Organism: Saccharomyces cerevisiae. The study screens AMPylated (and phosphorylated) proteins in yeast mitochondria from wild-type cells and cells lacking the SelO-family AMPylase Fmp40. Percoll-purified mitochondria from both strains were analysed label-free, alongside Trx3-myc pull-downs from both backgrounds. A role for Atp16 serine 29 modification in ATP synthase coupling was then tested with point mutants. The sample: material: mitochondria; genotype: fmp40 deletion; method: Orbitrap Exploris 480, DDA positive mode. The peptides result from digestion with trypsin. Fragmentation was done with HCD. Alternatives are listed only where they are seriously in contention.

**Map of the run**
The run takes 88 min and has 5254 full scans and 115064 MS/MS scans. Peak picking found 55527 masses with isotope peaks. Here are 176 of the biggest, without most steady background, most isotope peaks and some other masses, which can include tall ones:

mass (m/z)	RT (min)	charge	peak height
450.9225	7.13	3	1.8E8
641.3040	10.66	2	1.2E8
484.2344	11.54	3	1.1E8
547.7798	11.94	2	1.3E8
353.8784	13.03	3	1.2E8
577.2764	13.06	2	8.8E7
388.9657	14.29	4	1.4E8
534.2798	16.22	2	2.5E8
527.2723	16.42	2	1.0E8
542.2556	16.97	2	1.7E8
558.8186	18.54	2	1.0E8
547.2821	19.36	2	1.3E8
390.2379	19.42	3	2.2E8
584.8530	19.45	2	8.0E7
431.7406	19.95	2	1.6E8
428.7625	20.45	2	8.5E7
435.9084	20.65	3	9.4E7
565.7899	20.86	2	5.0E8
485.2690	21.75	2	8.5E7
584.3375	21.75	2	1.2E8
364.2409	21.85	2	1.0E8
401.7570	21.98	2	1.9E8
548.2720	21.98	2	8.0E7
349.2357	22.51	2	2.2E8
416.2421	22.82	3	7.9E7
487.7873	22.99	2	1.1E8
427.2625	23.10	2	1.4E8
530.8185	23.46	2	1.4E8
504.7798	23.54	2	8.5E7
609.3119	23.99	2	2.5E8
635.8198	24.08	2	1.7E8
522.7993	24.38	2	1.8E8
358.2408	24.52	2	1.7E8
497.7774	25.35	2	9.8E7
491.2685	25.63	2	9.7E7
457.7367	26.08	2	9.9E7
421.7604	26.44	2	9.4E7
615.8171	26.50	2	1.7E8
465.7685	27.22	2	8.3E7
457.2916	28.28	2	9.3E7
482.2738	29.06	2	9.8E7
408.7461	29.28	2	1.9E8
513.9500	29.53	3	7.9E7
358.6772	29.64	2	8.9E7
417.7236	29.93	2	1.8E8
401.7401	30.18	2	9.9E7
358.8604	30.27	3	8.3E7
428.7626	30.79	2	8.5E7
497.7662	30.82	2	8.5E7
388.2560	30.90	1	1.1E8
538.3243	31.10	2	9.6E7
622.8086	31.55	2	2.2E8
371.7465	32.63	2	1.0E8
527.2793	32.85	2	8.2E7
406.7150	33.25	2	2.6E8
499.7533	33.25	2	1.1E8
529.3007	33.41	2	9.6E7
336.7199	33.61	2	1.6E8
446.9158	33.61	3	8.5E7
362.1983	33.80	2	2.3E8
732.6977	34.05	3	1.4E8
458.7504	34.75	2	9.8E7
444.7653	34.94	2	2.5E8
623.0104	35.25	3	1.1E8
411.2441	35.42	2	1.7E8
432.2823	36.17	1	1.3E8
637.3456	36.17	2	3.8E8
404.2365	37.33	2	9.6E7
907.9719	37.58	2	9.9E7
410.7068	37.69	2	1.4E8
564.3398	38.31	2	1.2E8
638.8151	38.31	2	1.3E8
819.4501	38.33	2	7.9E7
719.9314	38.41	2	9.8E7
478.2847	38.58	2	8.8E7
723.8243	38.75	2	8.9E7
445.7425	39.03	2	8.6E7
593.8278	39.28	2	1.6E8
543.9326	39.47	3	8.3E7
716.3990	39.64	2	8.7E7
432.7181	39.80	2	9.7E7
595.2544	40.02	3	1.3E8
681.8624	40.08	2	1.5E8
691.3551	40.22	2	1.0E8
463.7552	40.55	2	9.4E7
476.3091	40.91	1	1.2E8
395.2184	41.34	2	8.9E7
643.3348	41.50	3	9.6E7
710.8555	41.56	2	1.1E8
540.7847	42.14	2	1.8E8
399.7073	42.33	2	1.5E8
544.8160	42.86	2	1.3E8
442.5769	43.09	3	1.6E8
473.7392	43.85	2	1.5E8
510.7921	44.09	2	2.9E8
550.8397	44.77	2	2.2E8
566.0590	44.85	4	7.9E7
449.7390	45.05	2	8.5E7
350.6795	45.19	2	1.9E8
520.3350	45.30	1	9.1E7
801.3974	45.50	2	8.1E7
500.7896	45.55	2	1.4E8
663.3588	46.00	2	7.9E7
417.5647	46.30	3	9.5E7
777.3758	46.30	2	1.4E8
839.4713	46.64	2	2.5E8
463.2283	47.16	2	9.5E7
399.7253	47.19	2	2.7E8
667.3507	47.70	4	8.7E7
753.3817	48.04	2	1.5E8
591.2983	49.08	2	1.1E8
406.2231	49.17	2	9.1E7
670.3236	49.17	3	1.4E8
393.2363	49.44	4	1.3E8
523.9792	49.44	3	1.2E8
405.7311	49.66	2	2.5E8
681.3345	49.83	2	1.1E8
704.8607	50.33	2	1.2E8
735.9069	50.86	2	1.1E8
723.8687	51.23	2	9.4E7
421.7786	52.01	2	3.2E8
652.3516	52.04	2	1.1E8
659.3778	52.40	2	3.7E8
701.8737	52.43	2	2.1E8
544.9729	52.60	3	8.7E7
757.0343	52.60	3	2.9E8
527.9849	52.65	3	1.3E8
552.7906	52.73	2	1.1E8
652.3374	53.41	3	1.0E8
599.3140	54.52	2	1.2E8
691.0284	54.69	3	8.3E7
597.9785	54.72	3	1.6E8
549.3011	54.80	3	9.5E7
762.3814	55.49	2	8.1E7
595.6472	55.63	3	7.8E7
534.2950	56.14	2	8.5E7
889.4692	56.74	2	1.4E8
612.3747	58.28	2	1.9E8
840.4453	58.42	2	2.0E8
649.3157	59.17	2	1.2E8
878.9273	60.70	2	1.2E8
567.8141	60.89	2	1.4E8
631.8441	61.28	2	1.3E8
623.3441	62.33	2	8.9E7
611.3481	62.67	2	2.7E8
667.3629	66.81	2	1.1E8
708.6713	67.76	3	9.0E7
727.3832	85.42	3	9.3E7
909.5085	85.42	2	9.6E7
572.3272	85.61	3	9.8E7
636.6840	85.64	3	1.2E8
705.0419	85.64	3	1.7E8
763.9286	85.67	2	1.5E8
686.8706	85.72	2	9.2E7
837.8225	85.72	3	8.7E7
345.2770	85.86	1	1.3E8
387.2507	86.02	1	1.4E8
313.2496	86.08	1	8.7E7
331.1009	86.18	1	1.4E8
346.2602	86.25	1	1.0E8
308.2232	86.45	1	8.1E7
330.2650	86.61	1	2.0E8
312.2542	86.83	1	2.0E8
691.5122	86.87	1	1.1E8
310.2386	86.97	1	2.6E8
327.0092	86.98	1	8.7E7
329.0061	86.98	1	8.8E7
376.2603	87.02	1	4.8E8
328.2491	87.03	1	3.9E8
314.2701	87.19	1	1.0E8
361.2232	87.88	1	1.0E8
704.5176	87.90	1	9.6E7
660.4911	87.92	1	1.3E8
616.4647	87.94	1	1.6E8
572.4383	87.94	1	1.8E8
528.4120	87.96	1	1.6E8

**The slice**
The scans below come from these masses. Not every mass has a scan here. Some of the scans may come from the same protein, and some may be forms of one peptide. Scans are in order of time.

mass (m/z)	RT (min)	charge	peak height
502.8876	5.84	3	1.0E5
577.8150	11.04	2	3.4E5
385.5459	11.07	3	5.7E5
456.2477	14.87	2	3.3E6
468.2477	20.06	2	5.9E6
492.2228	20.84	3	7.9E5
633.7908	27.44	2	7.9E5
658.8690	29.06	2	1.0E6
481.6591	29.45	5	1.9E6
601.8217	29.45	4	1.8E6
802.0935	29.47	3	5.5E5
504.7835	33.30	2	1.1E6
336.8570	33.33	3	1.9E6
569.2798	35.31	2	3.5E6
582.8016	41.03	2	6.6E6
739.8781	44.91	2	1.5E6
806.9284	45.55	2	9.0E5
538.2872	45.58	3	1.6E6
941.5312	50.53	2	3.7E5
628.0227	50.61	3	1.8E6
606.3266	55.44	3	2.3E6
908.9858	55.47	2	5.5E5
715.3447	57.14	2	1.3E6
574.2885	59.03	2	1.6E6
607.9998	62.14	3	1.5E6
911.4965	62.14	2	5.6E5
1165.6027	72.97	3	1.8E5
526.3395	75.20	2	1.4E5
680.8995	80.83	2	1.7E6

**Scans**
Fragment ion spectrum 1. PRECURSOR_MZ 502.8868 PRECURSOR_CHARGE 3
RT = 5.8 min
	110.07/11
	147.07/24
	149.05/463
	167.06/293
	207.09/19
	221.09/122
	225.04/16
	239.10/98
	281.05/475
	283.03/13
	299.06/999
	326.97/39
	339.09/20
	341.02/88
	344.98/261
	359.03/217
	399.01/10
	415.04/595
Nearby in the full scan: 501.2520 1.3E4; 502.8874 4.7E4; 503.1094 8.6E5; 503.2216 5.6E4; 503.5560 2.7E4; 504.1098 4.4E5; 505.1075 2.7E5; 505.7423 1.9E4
Peak labels: Imm-H at 110.07
Best hit: HGSNTQAM[Oxidation]IDNM[Oxidation]R - 0.60
Source protein: Protoporphyrinogen oxidase (HEM14, P40012), if the peptide is right

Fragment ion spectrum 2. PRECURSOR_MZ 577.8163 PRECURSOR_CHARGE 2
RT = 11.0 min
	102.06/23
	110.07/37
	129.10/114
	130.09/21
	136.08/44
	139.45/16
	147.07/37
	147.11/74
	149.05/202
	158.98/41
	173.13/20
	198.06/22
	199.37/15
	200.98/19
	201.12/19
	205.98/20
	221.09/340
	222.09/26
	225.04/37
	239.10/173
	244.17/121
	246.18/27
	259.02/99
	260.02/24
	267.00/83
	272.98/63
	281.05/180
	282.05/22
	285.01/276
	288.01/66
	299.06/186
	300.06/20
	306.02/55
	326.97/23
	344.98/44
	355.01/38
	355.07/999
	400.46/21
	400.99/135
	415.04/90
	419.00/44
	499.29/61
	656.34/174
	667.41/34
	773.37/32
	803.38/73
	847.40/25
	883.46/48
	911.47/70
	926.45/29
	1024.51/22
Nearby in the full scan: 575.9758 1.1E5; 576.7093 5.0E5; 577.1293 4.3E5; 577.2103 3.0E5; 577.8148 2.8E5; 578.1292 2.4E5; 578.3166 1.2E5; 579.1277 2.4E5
Peak labels: y1-H2O+ at 129.10, y1-NH3+ at 130.09, y1+ at 147.11, y2+ at 244.17, y5+ at 499.29, b6+ at 656.34, a9+ at 883.46, b9+ at 911.47
Best hit: SRSPLDPSAPK - 0.90
Source protein: Protein ATP11, mitochondrial (ATP11, P32453)

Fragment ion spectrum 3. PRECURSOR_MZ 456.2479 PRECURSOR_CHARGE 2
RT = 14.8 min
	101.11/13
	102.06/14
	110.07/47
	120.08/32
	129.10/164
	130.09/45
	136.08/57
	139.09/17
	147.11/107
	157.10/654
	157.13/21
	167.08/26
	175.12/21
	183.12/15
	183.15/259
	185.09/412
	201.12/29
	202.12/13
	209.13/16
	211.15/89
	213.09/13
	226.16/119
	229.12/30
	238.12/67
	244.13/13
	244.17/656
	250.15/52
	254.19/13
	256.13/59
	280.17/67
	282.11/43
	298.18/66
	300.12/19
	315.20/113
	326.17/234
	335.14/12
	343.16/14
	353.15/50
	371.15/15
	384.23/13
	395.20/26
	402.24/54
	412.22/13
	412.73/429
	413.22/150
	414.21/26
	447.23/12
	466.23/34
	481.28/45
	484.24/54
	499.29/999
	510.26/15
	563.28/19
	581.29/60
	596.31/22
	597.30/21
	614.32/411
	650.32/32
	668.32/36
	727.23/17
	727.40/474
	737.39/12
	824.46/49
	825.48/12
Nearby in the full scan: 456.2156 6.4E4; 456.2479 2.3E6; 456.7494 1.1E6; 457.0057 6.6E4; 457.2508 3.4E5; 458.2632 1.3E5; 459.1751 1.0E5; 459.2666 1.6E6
Against scan 2, this peptide measures about 243.14 Da lighter. Recurring here: that scan's y1+, y2+ and y5+. Shifted by that mass: scan 2's b9+ to 668.32 (b7+ here).
Peak labels: Imm-K at 101.11, y1-H2O+ at 129.10, y1-NH3+ at 130.09, y1+ at 147.11, a2+ at 157.10, b2-H2O+ at 167.08, int(PL-CO) at 183.15, b2+ at 185.09, int(LD-CO) at 201.12, int(PL) at 211.15, int(DP) at 213.09, y2-H2O+ at 226.16, int(LD) at 229.12, int(PSA-H2O) at 238.12, y2+ at 244.17, y5++ at 250.15, int(PSA) at 256.13, b3-H2O+ at 280.17, int(DPS-H2O) at 282.11, b3+ at 298.18, int(DPS) at 300.12, y3+ at 315.20, int(PLD) at 326.17, y4-H2O+ at 384.23, b4-H2O+ at 395.20, y4+ at 402.24, y8++ at 412.73, y5-H2O+ at 481.28, y5+ at 499.29, b5+ at 510.26, int(PLDPSA) at 581.29, y6-H2O+ at 596.31, b6+ at 597.30, y6+ at 614.32, b7-H2O+ at 650.32, b7+ at 668.32, y7+ at 727.40, y8+ at 824.46
Best hit: SPLDPSAPK - 0.99
Source protein: Protein ATP11, mitochondrial (ATP11, P32453)

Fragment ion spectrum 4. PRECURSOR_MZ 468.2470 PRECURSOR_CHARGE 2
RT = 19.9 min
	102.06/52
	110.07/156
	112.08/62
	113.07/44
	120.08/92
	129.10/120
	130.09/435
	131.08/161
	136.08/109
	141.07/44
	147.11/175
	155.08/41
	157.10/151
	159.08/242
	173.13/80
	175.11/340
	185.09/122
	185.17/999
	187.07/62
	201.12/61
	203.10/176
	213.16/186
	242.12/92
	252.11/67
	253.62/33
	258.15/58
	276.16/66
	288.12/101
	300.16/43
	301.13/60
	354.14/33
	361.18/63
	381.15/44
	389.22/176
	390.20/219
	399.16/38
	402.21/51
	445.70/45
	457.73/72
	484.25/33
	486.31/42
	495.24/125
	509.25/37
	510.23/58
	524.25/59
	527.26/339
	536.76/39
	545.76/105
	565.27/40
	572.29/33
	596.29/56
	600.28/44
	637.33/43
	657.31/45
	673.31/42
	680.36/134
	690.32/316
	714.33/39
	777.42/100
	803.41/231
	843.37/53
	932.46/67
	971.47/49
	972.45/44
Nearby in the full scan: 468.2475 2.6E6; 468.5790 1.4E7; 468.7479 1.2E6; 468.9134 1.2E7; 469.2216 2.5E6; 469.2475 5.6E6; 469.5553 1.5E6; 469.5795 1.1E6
Peak labels: Imm-E at 102.06, Imm-F at 120.08, y1-H2O+ at 129.10, y1-NH3+ at 130.09, a2+ at 131.08, b2-H2O+ at 141.07, y1+ at 147.11, b2+ at 159.08, int(SPG) at 242.12, y2-H2O+ at 258.15, y2+ at 276.16, y7++ at 389.22, y6+ at 680.36, y7+ at 777.42
Best hit: ASPGFTVEK - 0.99
Source protein: Protein ATP11, mitochondrial (ATP11, P32453)

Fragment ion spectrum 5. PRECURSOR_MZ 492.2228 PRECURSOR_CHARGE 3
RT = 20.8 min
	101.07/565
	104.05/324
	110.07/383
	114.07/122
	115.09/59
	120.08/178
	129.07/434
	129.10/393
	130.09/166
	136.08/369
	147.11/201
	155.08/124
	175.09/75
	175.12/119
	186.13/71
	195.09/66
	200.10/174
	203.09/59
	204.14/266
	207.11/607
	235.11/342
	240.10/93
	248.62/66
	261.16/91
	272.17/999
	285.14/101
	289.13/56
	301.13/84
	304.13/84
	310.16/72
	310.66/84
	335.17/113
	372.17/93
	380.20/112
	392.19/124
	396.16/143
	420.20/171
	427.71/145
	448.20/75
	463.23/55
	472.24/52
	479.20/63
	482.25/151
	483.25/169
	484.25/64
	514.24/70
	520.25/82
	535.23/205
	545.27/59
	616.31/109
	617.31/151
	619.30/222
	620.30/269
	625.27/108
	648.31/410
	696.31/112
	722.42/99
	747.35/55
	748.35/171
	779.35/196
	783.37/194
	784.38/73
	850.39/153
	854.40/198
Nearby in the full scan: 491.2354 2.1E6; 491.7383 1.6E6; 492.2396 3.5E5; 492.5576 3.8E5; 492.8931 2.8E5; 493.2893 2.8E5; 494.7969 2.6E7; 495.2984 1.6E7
Peak labels: Imm-Q at 101.07, Imm-M at 104.05, Imm-H at 110.07, y1+ at 175.12, b2+ at 195.09, b5-H2O++ at 240.10, y2-NH3+ at 289.13, b6-H2O++ at 304.13, b4+ at 396.16, y3+ at 420.20, b5-H2O+ at 479.20, y4+ at 535.23, b6+ at 625.27, y5+ at 648.31, b7+ at 696.31, y6+ at 779.35, y7+ at 850.39
Best hit: HGSNTQAMIDNMR - 0.99
Source protein: Protoporphyrinogen oxidase (HEM14, P40012)

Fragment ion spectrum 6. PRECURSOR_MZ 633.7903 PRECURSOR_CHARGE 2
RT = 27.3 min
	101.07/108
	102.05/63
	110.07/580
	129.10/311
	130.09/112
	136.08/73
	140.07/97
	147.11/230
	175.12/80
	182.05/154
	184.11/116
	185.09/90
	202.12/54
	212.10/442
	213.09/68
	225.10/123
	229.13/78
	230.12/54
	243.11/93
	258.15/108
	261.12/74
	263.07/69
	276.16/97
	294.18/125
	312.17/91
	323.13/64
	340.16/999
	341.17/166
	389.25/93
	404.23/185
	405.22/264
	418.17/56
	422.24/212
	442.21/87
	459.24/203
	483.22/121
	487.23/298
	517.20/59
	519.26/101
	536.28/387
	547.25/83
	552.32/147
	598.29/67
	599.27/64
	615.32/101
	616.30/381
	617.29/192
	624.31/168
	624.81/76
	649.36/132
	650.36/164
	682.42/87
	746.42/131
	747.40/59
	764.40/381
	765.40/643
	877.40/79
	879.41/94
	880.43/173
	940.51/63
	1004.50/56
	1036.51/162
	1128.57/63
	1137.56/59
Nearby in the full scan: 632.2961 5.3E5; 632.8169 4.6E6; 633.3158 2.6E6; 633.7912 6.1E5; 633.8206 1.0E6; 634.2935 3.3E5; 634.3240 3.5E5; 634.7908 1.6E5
Peak labels: Imm-E at 102.05, y1-H2O+ at 129.10, y1-NH3+ at 130.09, y1+ at 147.11, y2-H2O+ at 258.15, b2+ at 263.07, y8++ at 459.24, y4+ at 536.28, y5+ at 649.36, y6+ at 746.42, y9-CH4SO+ at 940.51, y9+ at 1004.50
Best hit: DM[Oxidation]SGNPIM[Oxidation]LEK - 0.90
Source protein: Protoporphyrinogen oxidase (HEM14, P40012)

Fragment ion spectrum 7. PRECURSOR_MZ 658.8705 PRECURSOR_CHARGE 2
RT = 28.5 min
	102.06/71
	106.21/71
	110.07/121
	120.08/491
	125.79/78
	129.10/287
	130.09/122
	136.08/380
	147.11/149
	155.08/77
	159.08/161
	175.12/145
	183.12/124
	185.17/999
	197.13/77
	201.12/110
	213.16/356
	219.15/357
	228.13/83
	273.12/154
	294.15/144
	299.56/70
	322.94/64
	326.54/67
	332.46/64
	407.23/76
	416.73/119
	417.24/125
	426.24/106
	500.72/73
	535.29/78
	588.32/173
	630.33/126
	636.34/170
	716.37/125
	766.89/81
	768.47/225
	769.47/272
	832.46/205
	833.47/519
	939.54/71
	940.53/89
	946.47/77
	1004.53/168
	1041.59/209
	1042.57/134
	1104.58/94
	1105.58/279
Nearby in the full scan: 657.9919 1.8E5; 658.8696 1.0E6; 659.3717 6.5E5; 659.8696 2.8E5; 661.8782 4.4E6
Peak labels: y1-H2O+ at 129.10, y1-NH3+ at 130.09, y1+ at 147.11, a2+ at 185.17, b2+ at 213.16, int(TGN) at 273.12, y2+ at 294.15, y3+ at 407.23, y4+ at 535.29, y5+ at 636.34, y7-CH4SO+ at 768.47, y7+ at 832.46, y9-CH4SO+ at 939.54, y10+ at 1104.58
Best hit: IVTGNPVTQIM[Oxidation]K - 0.99
Source protein: Protoporphyrinogen oxidase (HEM14, P40012)

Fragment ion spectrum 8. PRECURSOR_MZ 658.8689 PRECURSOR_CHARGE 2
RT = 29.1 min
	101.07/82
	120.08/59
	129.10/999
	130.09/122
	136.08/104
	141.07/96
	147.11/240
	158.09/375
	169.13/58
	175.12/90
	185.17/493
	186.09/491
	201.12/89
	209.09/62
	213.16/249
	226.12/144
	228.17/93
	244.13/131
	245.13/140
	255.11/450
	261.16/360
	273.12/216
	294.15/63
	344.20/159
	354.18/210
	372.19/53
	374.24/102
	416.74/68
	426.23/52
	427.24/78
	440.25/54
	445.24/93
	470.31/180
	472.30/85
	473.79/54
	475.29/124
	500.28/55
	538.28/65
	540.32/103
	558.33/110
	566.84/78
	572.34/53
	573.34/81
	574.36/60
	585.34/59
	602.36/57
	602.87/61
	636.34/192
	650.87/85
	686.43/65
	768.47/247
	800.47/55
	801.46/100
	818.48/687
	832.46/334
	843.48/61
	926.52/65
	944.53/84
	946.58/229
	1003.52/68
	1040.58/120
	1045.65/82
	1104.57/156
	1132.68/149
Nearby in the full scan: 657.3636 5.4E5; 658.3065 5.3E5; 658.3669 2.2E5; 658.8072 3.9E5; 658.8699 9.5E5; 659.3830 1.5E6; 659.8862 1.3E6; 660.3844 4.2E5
Same precursor as scan 7. The peaks in common include scan 7's b2+, y1+, y2+, y5+, y7+ and y10+.
Peak labels: Imm-Q at 101.07, y1-H2O+ at 129.10, y1-NH3+ at 130.09, y1+ at 147.11, a2+ at 185.17, b2+ at 213.16, y2+ at 294.15, y7++ at 416.74, y5-CH4SO+ at 572.34, y5+ at 636.34, y7-CH4SO+ at 768.47, y7+ at 832.46, y9+ at 1003.52, y10-CH4SO+ at 1040.58, y10+ at 1104.57
Best hit: IVTGNPVTQIM[Oxidation]K - 0.99
Source protein: Protoporphyrinogen oxidase (HEM14, P40012)

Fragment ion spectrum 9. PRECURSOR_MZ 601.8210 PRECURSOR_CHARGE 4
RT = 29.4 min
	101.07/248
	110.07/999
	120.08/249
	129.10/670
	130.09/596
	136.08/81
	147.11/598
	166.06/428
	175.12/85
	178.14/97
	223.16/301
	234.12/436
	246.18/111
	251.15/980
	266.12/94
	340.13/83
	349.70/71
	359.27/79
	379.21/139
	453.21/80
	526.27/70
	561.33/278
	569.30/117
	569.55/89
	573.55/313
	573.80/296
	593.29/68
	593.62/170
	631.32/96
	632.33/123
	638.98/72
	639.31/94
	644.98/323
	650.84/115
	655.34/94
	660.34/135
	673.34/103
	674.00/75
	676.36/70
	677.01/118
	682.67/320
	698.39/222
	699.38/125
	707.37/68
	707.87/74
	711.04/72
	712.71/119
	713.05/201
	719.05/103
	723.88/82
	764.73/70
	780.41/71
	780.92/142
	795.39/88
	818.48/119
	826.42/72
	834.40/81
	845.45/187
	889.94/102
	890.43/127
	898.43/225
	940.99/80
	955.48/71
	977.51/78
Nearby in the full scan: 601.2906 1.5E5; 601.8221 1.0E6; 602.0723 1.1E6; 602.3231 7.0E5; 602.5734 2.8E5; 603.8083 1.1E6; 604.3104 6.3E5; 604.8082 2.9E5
Peak labels: Imm-Q at 101.07, Imm-H at 110.07, Imm-F at 120.08, y1-H2O+ at 129.10, y1-NH3+ at 130.09, y1+ at 147.11, a2+ at 223.16, y2+ at 246.18, b2+ at 251.15, int(HQ) at 266.12, int(HSD) at 340.13, y6++ at 349.70, y3+ at 359.27, b3+ at 379.21, int(HSDL) at 453.21, y5+ at 561.33, b11-H2O++ at 650.84, b17+++ at 682.67, y6+ at 698.39, b12-H2O++ at 707.37, b12-NH3++ at 707.87, b13++ at 780.41, y7+ at 845.45
Best hit: LHQEFARPHTTLQFHSDLVK - 0.90
Source protein: Protein ATP11, mitochondrial (ATP11, P32453)

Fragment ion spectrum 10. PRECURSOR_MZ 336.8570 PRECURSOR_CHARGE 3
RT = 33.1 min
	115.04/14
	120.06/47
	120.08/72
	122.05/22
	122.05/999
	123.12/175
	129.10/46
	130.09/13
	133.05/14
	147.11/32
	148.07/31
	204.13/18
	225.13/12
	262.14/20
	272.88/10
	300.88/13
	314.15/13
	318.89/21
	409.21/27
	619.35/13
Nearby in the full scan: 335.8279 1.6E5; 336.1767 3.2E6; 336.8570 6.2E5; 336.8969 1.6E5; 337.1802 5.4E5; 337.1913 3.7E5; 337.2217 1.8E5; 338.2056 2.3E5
Peak labels: Imm-F at 120.08, y1-H2O+ at 129.10, y1-NH3+ at 130.09, y1+ at 147.11, y2+ at 262.14, y3+ at 409.21, y5+ at 619.35
Best hit: NFKPLFDK - 0.90
Source protein: Protoporphyrinogen oxidase (HEM14, P40012)

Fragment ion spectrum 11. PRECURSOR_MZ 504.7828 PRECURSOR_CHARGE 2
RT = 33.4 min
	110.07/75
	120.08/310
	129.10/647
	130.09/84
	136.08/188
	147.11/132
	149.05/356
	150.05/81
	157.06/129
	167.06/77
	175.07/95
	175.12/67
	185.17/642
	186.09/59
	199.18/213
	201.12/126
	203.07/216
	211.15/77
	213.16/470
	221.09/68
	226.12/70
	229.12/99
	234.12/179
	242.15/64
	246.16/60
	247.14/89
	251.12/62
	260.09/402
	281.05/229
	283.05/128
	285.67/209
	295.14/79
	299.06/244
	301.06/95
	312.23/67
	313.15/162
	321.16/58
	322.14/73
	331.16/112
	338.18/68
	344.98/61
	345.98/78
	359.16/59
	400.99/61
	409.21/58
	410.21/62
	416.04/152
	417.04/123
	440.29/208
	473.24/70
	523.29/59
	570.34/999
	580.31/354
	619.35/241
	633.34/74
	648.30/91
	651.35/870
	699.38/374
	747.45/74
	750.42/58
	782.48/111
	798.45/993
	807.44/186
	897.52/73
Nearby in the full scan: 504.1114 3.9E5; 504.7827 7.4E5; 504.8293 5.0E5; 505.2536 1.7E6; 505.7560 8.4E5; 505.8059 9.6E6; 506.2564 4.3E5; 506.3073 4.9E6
Same neutral mass as scan 10, in a different charge state and at about the same time. Shared peaks include scan 10's y1+, y3+ and y5+.
Peak labels: Imm-F at 120.08, y1-H2O+ at 129.10, y1-NH3+ at 130.09, y1+ at 147.11, a2+ at 234.12, y3+ at 409.21, y5+ at 619.35, y6+ at 747.45
Best hit: NFKPLFDK - 0.90
Source protein: Protoporphyrinogen oxidase (HEM14, P40012)

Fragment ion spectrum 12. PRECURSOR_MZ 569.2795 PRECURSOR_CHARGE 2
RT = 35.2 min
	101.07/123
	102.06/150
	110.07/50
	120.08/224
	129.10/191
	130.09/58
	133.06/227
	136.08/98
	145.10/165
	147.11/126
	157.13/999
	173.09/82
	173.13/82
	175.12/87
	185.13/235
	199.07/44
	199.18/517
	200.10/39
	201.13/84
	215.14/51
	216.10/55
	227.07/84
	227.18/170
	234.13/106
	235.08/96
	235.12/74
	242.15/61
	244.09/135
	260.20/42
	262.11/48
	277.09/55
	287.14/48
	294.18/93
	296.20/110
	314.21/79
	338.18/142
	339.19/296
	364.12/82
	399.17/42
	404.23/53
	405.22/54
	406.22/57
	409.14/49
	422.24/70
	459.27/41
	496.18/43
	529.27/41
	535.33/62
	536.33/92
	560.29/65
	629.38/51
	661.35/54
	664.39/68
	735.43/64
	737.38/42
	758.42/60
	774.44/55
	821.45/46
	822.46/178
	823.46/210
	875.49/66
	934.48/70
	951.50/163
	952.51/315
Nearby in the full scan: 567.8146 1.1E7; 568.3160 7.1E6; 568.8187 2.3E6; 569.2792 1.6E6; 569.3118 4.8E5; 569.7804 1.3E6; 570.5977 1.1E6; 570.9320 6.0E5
Peak labels: Imm-Q at 101.07, Imm-E at 102.06, y1+ at 133.06, a2+ at 199.18, b2+ at 227.18, y2-H2O+ at 244.09, y2+ at 262.11, b3-H2O+ at 296.20, b3+ at 314.21, y3+ at 409.14, y4+ at 496.18
Best hit: LISLSQSM[Oxidation]EN - 0.99
Source protein: Protein ATP11, mitochondrial (ATP11, P32453)

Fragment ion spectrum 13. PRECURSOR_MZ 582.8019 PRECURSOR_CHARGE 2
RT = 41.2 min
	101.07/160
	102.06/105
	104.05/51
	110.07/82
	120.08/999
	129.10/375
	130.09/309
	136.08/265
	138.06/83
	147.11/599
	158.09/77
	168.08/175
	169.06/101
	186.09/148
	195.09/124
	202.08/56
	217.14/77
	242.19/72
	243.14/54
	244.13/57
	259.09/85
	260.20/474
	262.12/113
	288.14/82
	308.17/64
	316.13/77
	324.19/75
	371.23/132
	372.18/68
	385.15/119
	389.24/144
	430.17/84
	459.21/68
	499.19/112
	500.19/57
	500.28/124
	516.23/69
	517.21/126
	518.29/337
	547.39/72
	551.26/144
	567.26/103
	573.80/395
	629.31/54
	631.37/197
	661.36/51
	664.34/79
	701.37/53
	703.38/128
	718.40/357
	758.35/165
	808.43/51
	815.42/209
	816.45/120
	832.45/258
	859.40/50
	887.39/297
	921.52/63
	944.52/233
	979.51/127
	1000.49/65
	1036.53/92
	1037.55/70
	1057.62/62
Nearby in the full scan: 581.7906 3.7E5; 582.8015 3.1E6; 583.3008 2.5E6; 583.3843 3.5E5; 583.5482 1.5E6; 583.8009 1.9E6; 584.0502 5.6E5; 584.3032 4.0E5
Peak labels: a1+ at 101.07, Imm-E at 102.06, Imm-F at 120.08, y1-H2O+ at 129.10, y1-NH3+ at 130.09, y1+ at 147.11, a2+ at 158.09, b2-H2O+ at 168.08, b2-NH3+ at 169.06, b2+ at 186.09, int(NS) at 202.08, y2-H2O+ at 242.19, int(EE) at 259.09, y2+ at 260.20, int(FN) at 262.12, b3-NH3+ at 316.13, y3-H2O+ at 371.23, int(IEE) at 372.18, y3+ at 389.24, b4-NH3+ at 430.17, int(SIEE) at 459.21, y4-H2O+ at 500.28, b5-H2O+ at 516.23, b5-NH3+ at 517.21, y4+ at 518.29, prec-H2O++ at 573.80, b6-H2O+ at 629.31, y5+ at 631.37, y6-NH3+ at 701.37, y6+ at 718.40, b7-H2O+ at 758.35, y7-NH3+ at 815.42, y7+ at 832.45, b8-H2O+ at 887.39, y8+ at 979.51, b9-H2O+ at 1000.49, y9+ at 1036.53
Best hit: QGFNSIEELK - 0.99
Source protein: Protein ATP11, mitochondrial (ATP11, P32453)

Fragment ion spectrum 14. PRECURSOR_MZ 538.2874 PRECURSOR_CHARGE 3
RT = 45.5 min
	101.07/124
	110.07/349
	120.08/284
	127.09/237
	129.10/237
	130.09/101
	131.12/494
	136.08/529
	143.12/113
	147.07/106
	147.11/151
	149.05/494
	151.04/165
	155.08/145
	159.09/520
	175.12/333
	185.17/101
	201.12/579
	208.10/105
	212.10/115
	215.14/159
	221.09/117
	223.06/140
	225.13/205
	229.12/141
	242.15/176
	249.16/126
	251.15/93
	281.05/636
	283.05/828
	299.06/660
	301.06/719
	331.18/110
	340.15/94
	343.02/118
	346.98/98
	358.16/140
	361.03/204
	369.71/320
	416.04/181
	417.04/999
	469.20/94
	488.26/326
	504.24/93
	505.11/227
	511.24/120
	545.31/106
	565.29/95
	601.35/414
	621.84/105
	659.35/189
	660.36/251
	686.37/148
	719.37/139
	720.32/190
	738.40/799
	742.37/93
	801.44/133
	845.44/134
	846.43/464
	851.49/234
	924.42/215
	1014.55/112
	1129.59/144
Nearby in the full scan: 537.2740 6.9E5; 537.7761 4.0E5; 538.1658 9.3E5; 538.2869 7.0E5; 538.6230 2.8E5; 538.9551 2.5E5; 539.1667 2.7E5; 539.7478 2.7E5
Peak labels: Imm-Q at 101.07, Imm-H at 110.07, Imm-Y at 136.08, y1+ at 175.12, b2-NH3+ at 225.13, b2+ at 242.15, int(ELD-H2O) at 340.15, int(ELD) at 358.16, y6++ at 369.71, y4+ at 488.26, y9++ at 565.29, y5+ at 601.35, y10++ at 621.84, y11++ at 686.37, y6+ at 738.40, y7+ at 851.49, y8+ at 1014.55, y9+ at 1129.59
Best hit: LQELDYIHLNAQR - 0.99
Source protein: Mitofusin FZO1 (FZO1, P38297)

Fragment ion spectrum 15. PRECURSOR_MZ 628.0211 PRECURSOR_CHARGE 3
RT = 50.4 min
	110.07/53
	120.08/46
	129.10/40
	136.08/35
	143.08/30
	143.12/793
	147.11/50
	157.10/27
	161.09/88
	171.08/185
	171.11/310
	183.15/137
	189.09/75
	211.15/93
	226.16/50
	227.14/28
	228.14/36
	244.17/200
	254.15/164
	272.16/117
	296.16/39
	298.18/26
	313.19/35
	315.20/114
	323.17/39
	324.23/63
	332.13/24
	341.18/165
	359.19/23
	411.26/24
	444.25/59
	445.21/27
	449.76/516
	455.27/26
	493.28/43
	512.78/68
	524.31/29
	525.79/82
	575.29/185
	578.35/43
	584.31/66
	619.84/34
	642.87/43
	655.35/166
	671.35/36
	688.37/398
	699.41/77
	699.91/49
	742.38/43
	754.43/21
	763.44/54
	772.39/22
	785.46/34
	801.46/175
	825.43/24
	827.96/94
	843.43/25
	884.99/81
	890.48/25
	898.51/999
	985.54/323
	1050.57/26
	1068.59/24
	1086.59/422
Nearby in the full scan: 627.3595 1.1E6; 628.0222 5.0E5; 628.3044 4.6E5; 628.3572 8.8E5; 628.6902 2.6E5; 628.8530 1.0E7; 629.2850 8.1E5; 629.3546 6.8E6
Peak labels: b2+ at 228.14, y10++ at 578.35, y11++ at 642.87, y12++ at 699.41, y13-H2O++ at 754.43, y13++ at 763.44, y7+ at 785.46, y14++ at 827.96, y15++ at 884.99
Best hit: INEQLETLRPEILSAR - 0.90
Source protein: Mitofusin FZO1 (FZO1, P38297)
Probably co-isolated: GITSPILMEAPK (2+, m/z 628.85): y1+ at 147.11, b2+ at 171.11, y2+ at 244.17, b3+ at 272.16, y3+ at 315.20, b4+ at 359.19, y4+ at 444.25, y5+ at 575.29, y6+ at 688.37, y7+ at 801.46, y8+ at 898.51, y9+ at 985.54, y10+ at 1086.59

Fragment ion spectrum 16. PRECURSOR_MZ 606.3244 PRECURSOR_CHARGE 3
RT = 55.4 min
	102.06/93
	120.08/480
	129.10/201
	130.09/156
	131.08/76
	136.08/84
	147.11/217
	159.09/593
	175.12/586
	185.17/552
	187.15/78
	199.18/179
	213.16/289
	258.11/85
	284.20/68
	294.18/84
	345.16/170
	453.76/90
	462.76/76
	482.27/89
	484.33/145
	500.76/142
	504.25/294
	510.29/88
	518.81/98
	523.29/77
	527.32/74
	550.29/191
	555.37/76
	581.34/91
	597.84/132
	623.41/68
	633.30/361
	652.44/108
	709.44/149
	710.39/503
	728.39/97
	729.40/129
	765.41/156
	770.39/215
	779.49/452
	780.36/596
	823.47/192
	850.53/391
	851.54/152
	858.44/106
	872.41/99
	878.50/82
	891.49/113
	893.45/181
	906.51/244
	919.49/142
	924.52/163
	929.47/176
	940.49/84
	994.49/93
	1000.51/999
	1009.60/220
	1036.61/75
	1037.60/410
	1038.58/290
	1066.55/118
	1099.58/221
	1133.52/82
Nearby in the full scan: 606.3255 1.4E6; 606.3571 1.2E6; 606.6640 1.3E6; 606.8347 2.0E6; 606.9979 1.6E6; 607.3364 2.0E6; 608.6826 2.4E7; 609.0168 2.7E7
Peak labels: Imm-E at 102.06, Imm-F at 120.08, y1+ at 175.12, b8-H2O++ at 453.76, b8++ at 462.76, b4+ at 482.27, y4+ at 504.25, b9-H2O++ at 510.29, b5+ at 581.34, y5+ at 633.30, b6+ at 710.39, b7+ at 823.47, y7+ at 893.45, b8-H2O+ at 906.51, b8+ at 924.52, y8+ at 994.49, a9+ at 1009.60, b9+ at 1037.60
Best hit: LRPDVEITLFESQNR - 0.99
Source protein: Protoporphyrinogen oxidase (HEM14, P40012)

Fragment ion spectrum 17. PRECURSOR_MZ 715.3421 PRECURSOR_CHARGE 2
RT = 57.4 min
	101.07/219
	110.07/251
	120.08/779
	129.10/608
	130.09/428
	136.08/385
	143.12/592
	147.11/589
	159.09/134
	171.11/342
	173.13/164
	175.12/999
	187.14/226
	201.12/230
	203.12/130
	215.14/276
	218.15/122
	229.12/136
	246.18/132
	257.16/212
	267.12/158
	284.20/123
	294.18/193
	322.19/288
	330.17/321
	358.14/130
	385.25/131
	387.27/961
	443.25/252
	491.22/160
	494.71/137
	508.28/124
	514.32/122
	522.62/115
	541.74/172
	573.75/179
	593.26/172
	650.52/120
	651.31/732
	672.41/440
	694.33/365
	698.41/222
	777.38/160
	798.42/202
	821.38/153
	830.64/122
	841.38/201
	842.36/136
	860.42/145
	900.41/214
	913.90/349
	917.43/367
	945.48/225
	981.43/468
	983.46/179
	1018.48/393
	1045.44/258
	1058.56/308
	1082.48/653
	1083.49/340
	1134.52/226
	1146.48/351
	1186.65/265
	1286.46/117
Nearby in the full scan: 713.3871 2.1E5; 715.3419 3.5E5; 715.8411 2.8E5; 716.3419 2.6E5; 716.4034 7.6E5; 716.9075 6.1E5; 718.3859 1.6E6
Peak labels: Imm-F at 120.08, a2+ at 143.12, Imm-W at 159.09, b2+ at 171.11, y1+ at 175.12, b3+ at 284.20, y2+ at 322.19, b4+ at 385.25, y7++ at 494.71, y3+ at 508.28, y9-CH4SO++ at 541.74, y9++ at 573.75, y5+ at 694.33, y6-CH4SO+ at 777.38, y6+ at 841.38, y8-CH4SO+ at 981.43, y8+ at 1045.44, y9-CH4SO+ at 1082.48, y9+ at 1146.48
Best hit: GLITGM[Oxidation]M[Oxidation]GEWFR - 0.90
Source protein: Protoporphyrinogen oxidase (HEM14, P40012)

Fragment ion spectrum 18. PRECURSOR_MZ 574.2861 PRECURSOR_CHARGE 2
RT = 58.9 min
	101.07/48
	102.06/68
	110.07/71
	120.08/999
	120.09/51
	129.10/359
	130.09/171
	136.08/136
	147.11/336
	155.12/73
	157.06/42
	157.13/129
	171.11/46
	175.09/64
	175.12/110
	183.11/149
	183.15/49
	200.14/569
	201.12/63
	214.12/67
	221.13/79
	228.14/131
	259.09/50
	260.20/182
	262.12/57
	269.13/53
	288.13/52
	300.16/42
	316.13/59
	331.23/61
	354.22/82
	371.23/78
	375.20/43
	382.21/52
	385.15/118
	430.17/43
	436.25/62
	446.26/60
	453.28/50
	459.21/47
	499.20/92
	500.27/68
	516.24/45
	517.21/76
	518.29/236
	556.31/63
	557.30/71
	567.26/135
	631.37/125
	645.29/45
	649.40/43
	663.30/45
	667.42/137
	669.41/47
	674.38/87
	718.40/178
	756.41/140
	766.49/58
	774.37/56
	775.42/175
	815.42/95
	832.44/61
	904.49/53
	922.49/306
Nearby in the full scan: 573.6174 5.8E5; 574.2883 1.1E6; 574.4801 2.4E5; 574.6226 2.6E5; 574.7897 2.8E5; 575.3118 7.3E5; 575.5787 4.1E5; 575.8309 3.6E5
Against scan 13, this peptide measures about 17.03 Da lighter. Recurring here: scan 13's y1+, y2+, y4+, y5+, y6+ and y7+.
Peak labels: Imm-Q at 101.07, Imm-E at 102.06, Imm-F at 120.08, y1-H2O+ at 129.10, y1-NH3+ at 130.09, y1+ at 147.11, y2+ at 260.20, a3+ at 288.13, b3+ at 316.13, y3-H2O+ at 371.23, b4+ at 430.17, int(SIEE) at 459.21, b5-H2O+ at 499.20, y4-H2O+ at 500.27, b5+ at 517.21, y4+ at 518.29, y5+ at 631.37, y6+ at 718.40, y7-NH3+ at 815.42, y7+ at 832.44
Best hit: [Gln->pyro-Glu]-QGFNSIEELK - 0.99
Source protein: Protein ATP11, mitochondrial (ATP11, P32453)

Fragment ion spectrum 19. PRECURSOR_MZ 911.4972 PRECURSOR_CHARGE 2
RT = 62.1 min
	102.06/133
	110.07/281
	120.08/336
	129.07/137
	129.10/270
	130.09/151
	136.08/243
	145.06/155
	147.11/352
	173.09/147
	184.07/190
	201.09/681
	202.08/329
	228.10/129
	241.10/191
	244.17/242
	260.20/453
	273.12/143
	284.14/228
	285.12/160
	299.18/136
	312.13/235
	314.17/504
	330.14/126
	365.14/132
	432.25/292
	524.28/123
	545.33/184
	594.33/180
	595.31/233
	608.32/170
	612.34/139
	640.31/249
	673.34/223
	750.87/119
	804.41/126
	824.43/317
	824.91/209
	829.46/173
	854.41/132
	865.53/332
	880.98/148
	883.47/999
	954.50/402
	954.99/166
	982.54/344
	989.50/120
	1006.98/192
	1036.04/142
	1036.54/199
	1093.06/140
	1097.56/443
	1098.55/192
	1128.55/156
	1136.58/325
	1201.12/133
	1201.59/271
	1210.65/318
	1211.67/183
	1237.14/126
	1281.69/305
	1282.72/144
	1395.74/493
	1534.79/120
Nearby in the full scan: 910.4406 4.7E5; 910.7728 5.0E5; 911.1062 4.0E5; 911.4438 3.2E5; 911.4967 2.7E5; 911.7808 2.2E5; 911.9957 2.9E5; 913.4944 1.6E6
Peak labels: a1+ at 102.06, Imm-H at 110.07, y1-H2O+ at 129.10, y1-NH3+ at 130.09, Imm-Y at 136.08, y1+ at 147.11, a2+ at 173.09, b2+ at 201.09, y2+ at 244.17, b3+ at 314.17, b5-NH3+ at 524.28, b6-H2O+ at 594.33, b6-NH3+ at 595.31, b6+ at 612.34, int(PLHEY) at 640.31, y5+ at 673.34, y7+ at 883.47, y8+ at 982.54, y9+ at 1097.56, y10+ at 1210.65, y11+ at 1281.69, y12+ at 1395.74
Best hit: EALLNALDVPLHEYPK - 0.99
Source protein: Mitofusin FZO1 (FZO1, P38297)
Probably co-isolated: GGSGAESNYFINFSTRPDHFIGDLK (3+, m/z 910.44): b3+ at 202.08, y2+ at 260.20, b5+ at 330.14, y4+ at 432.25, y5+ at 545.33, y7+ at 829.46

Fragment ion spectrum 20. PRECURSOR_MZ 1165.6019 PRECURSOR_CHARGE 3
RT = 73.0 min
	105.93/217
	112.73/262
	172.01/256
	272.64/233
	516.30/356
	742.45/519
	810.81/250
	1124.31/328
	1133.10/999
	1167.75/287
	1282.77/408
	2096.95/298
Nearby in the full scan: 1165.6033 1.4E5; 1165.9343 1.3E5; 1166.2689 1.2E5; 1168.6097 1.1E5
Peak labels: y4+ at 516.30, y6+ at 742.45, y11+ at 1282.77
Best hit: DKGIVFM[Oxidation]N[Deamidated]GHVEPDTNVNVQDAQLLLLNVQR with an M+1 precursor - 0.40; DKGIVFM[Oxidation]NGHVEPDTNVN[Deamidated]VQDAQLLLLNVQR with an M+1 precursor - 0.10; DKGIVFM[Oxidation]NGHVEPDTN[Deamidated]VNVQDAQLLLLNVQR with an M+1 precursor - 0.05
Source protein: Protein ATP11, mitochondrial (ATP11, P32453), if the peptide is right

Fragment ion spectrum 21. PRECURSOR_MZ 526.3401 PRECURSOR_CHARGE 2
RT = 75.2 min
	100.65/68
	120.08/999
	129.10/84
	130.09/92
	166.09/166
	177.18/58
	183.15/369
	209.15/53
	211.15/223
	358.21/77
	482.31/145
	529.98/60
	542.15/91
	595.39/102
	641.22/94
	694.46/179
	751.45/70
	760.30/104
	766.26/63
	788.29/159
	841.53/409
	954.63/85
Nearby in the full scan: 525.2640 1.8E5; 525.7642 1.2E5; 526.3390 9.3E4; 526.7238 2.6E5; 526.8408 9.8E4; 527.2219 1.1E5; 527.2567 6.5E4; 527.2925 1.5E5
Peak labels: Imm-F at 120.08, a2+ at 183.15, b2+ at 211.15, b3+ at 358.21, y4+ at 482.31, y5+ at 595.39, y6+ at 694.46, y7+ at 841.53, y8+ at 954.63
Best hit: PIFVLPLPR - 0.99
Source protein: Protein ATP11, mitochondrial (ATP11, P32453)

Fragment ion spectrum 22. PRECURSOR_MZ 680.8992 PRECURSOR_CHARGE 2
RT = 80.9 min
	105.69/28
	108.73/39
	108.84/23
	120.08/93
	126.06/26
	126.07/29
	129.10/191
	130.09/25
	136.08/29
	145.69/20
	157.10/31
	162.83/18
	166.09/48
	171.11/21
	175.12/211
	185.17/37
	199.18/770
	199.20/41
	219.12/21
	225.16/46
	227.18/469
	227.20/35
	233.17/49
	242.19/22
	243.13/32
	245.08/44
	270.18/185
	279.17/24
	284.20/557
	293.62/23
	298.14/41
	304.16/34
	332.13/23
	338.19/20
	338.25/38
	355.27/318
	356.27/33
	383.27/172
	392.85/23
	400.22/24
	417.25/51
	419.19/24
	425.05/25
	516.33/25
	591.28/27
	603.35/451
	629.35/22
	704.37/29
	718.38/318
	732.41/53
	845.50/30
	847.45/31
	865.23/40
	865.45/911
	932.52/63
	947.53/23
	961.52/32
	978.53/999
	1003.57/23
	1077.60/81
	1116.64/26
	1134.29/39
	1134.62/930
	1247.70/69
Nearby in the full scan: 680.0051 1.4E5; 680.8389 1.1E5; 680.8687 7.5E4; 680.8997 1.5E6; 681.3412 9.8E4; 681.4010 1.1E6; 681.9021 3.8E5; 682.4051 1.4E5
Peak labels: Imm-F at 120.08, int(GV-CO) at 129.10, int(GV) at 157.10, int(LG) at 171.11, y1+ at 175.12, a2+ at 199.18, b2+ at 227.18, int(IE) at 243.13, int(LGV) at 270.18, b3+ at 284.20, y2+ at 304.16, a4+ at 355.27, b4+ at 383.27, y3-NH3+ at 400.22, y3+ at 417.25, y5+ at 603.35, y6+ at 718.38, y7+ at 865.45, y8+ at 978.53, y9+ at 1077.60, y10+ at 1134.62, y11+ at 1247.70
Best hit: LLGVIFDSVIER - 0.99
Source protein: Protoporphyrinogen oxidase (HEM14, P40012)

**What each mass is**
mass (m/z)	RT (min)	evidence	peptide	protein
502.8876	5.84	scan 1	HGSNTQAM[Oxidation]IDNM[Oxidation]R (uncertain)	HEM14, if the peptide is right
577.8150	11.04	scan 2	SRSPLDPSAPK	ATP11
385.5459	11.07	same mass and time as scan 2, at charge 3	SRSPLDPSAPK	ATP11
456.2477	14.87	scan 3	SPLDPSAPK	ATP11
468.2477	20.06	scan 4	ASPGFTVEK	ATP11
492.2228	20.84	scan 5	HGSNTQAMIDNMR	HEM14
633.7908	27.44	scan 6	DM[Oxidation]SGNPIM[Oxidation]LEK	HEM14
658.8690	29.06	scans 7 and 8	IVTGNPVTQIM[Oxidation]K	HEM14
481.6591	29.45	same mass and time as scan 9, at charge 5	LHQEFARPHTTLQFHSDLVK	ATP11
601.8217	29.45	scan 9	LHQEFARPHTTLQFHSDLVK	ATP11
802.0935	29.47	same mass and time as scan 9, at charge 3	LHQEFARPHTTLQFHSDLVK	ATP11
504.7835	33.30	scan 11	NFKPLFDK	HEM14
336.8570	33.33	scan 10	NFKPLFDK	HEM14
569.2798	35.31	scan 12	LISLSQSM[Oxidation]EN	ATP11
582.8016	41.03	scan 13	QGFNSIEELK	ATP11
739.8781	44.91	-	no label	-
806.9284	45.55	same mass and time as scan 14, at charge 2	LQELDYIHLNAQR	FZO1
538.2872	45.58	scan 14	LQELDYIHLNAQR	FZO1
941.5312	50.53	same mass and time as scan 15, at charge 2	INEQLETLRPEILSAR	FZO1
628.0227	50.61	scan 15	INEQLETLRPEILSAR	FZO1
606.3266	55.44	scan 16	LRPDVEITLFESQNR	HEM14
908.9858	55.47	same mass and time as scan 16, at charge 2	LRPDVEITLFESQNR	HEM14
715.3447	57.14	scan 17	GLITGM[Oxidation]M[Oxidation]GEWFR	HEM14
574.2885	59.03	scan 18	[Gln->pyro-Glu]-QGFNSIEELK	ATP11
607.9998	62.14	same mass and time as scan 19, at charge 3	EALLNALDVPLHEYPK	FZO1
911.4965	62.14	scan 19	EALLNALDVPLHEYPK	FZO1
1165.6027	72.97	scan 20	DKGIVFM[Oxidation]N[Deamidated]GHVEPDTNVNVQDAQLLLLNVQR with an M+1 precursor (only a guess)	ATP11, if the peptide is right
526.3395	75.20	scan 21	PIFVLPLPR	ATP11
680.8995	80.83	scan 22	LLGVIFDSVIER	HEM14

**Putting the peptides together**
- Scans 2, 3, 4, 9, 12, 13, 18 and 21: 7 peptides of Protein ATP11, mitochondrial (ATP11, P32453). These scans cover residues 54-63, 107-117, 175-183, 225-244 and 300-318 of its 318 residues. Scan 20 may belong here too.
- Scans 5, 6, 7, 8, 10, 11, 16, 17 and 22: 7 peptides of Protoporphyrinogen oxidase (HEM14, P40012). These scans cover residues 33-47, 59-69, 139-150, 211-223, 294-305 and 395-414 of its 539 residues. Scan 1 may belong here too.
- Scans 14, 15 and 19: 3 peptides of Mitofusin FZO1 (FZO1, P38297). These scans cover residues 497-512, 539-554 and 773-785 of its 855 residues.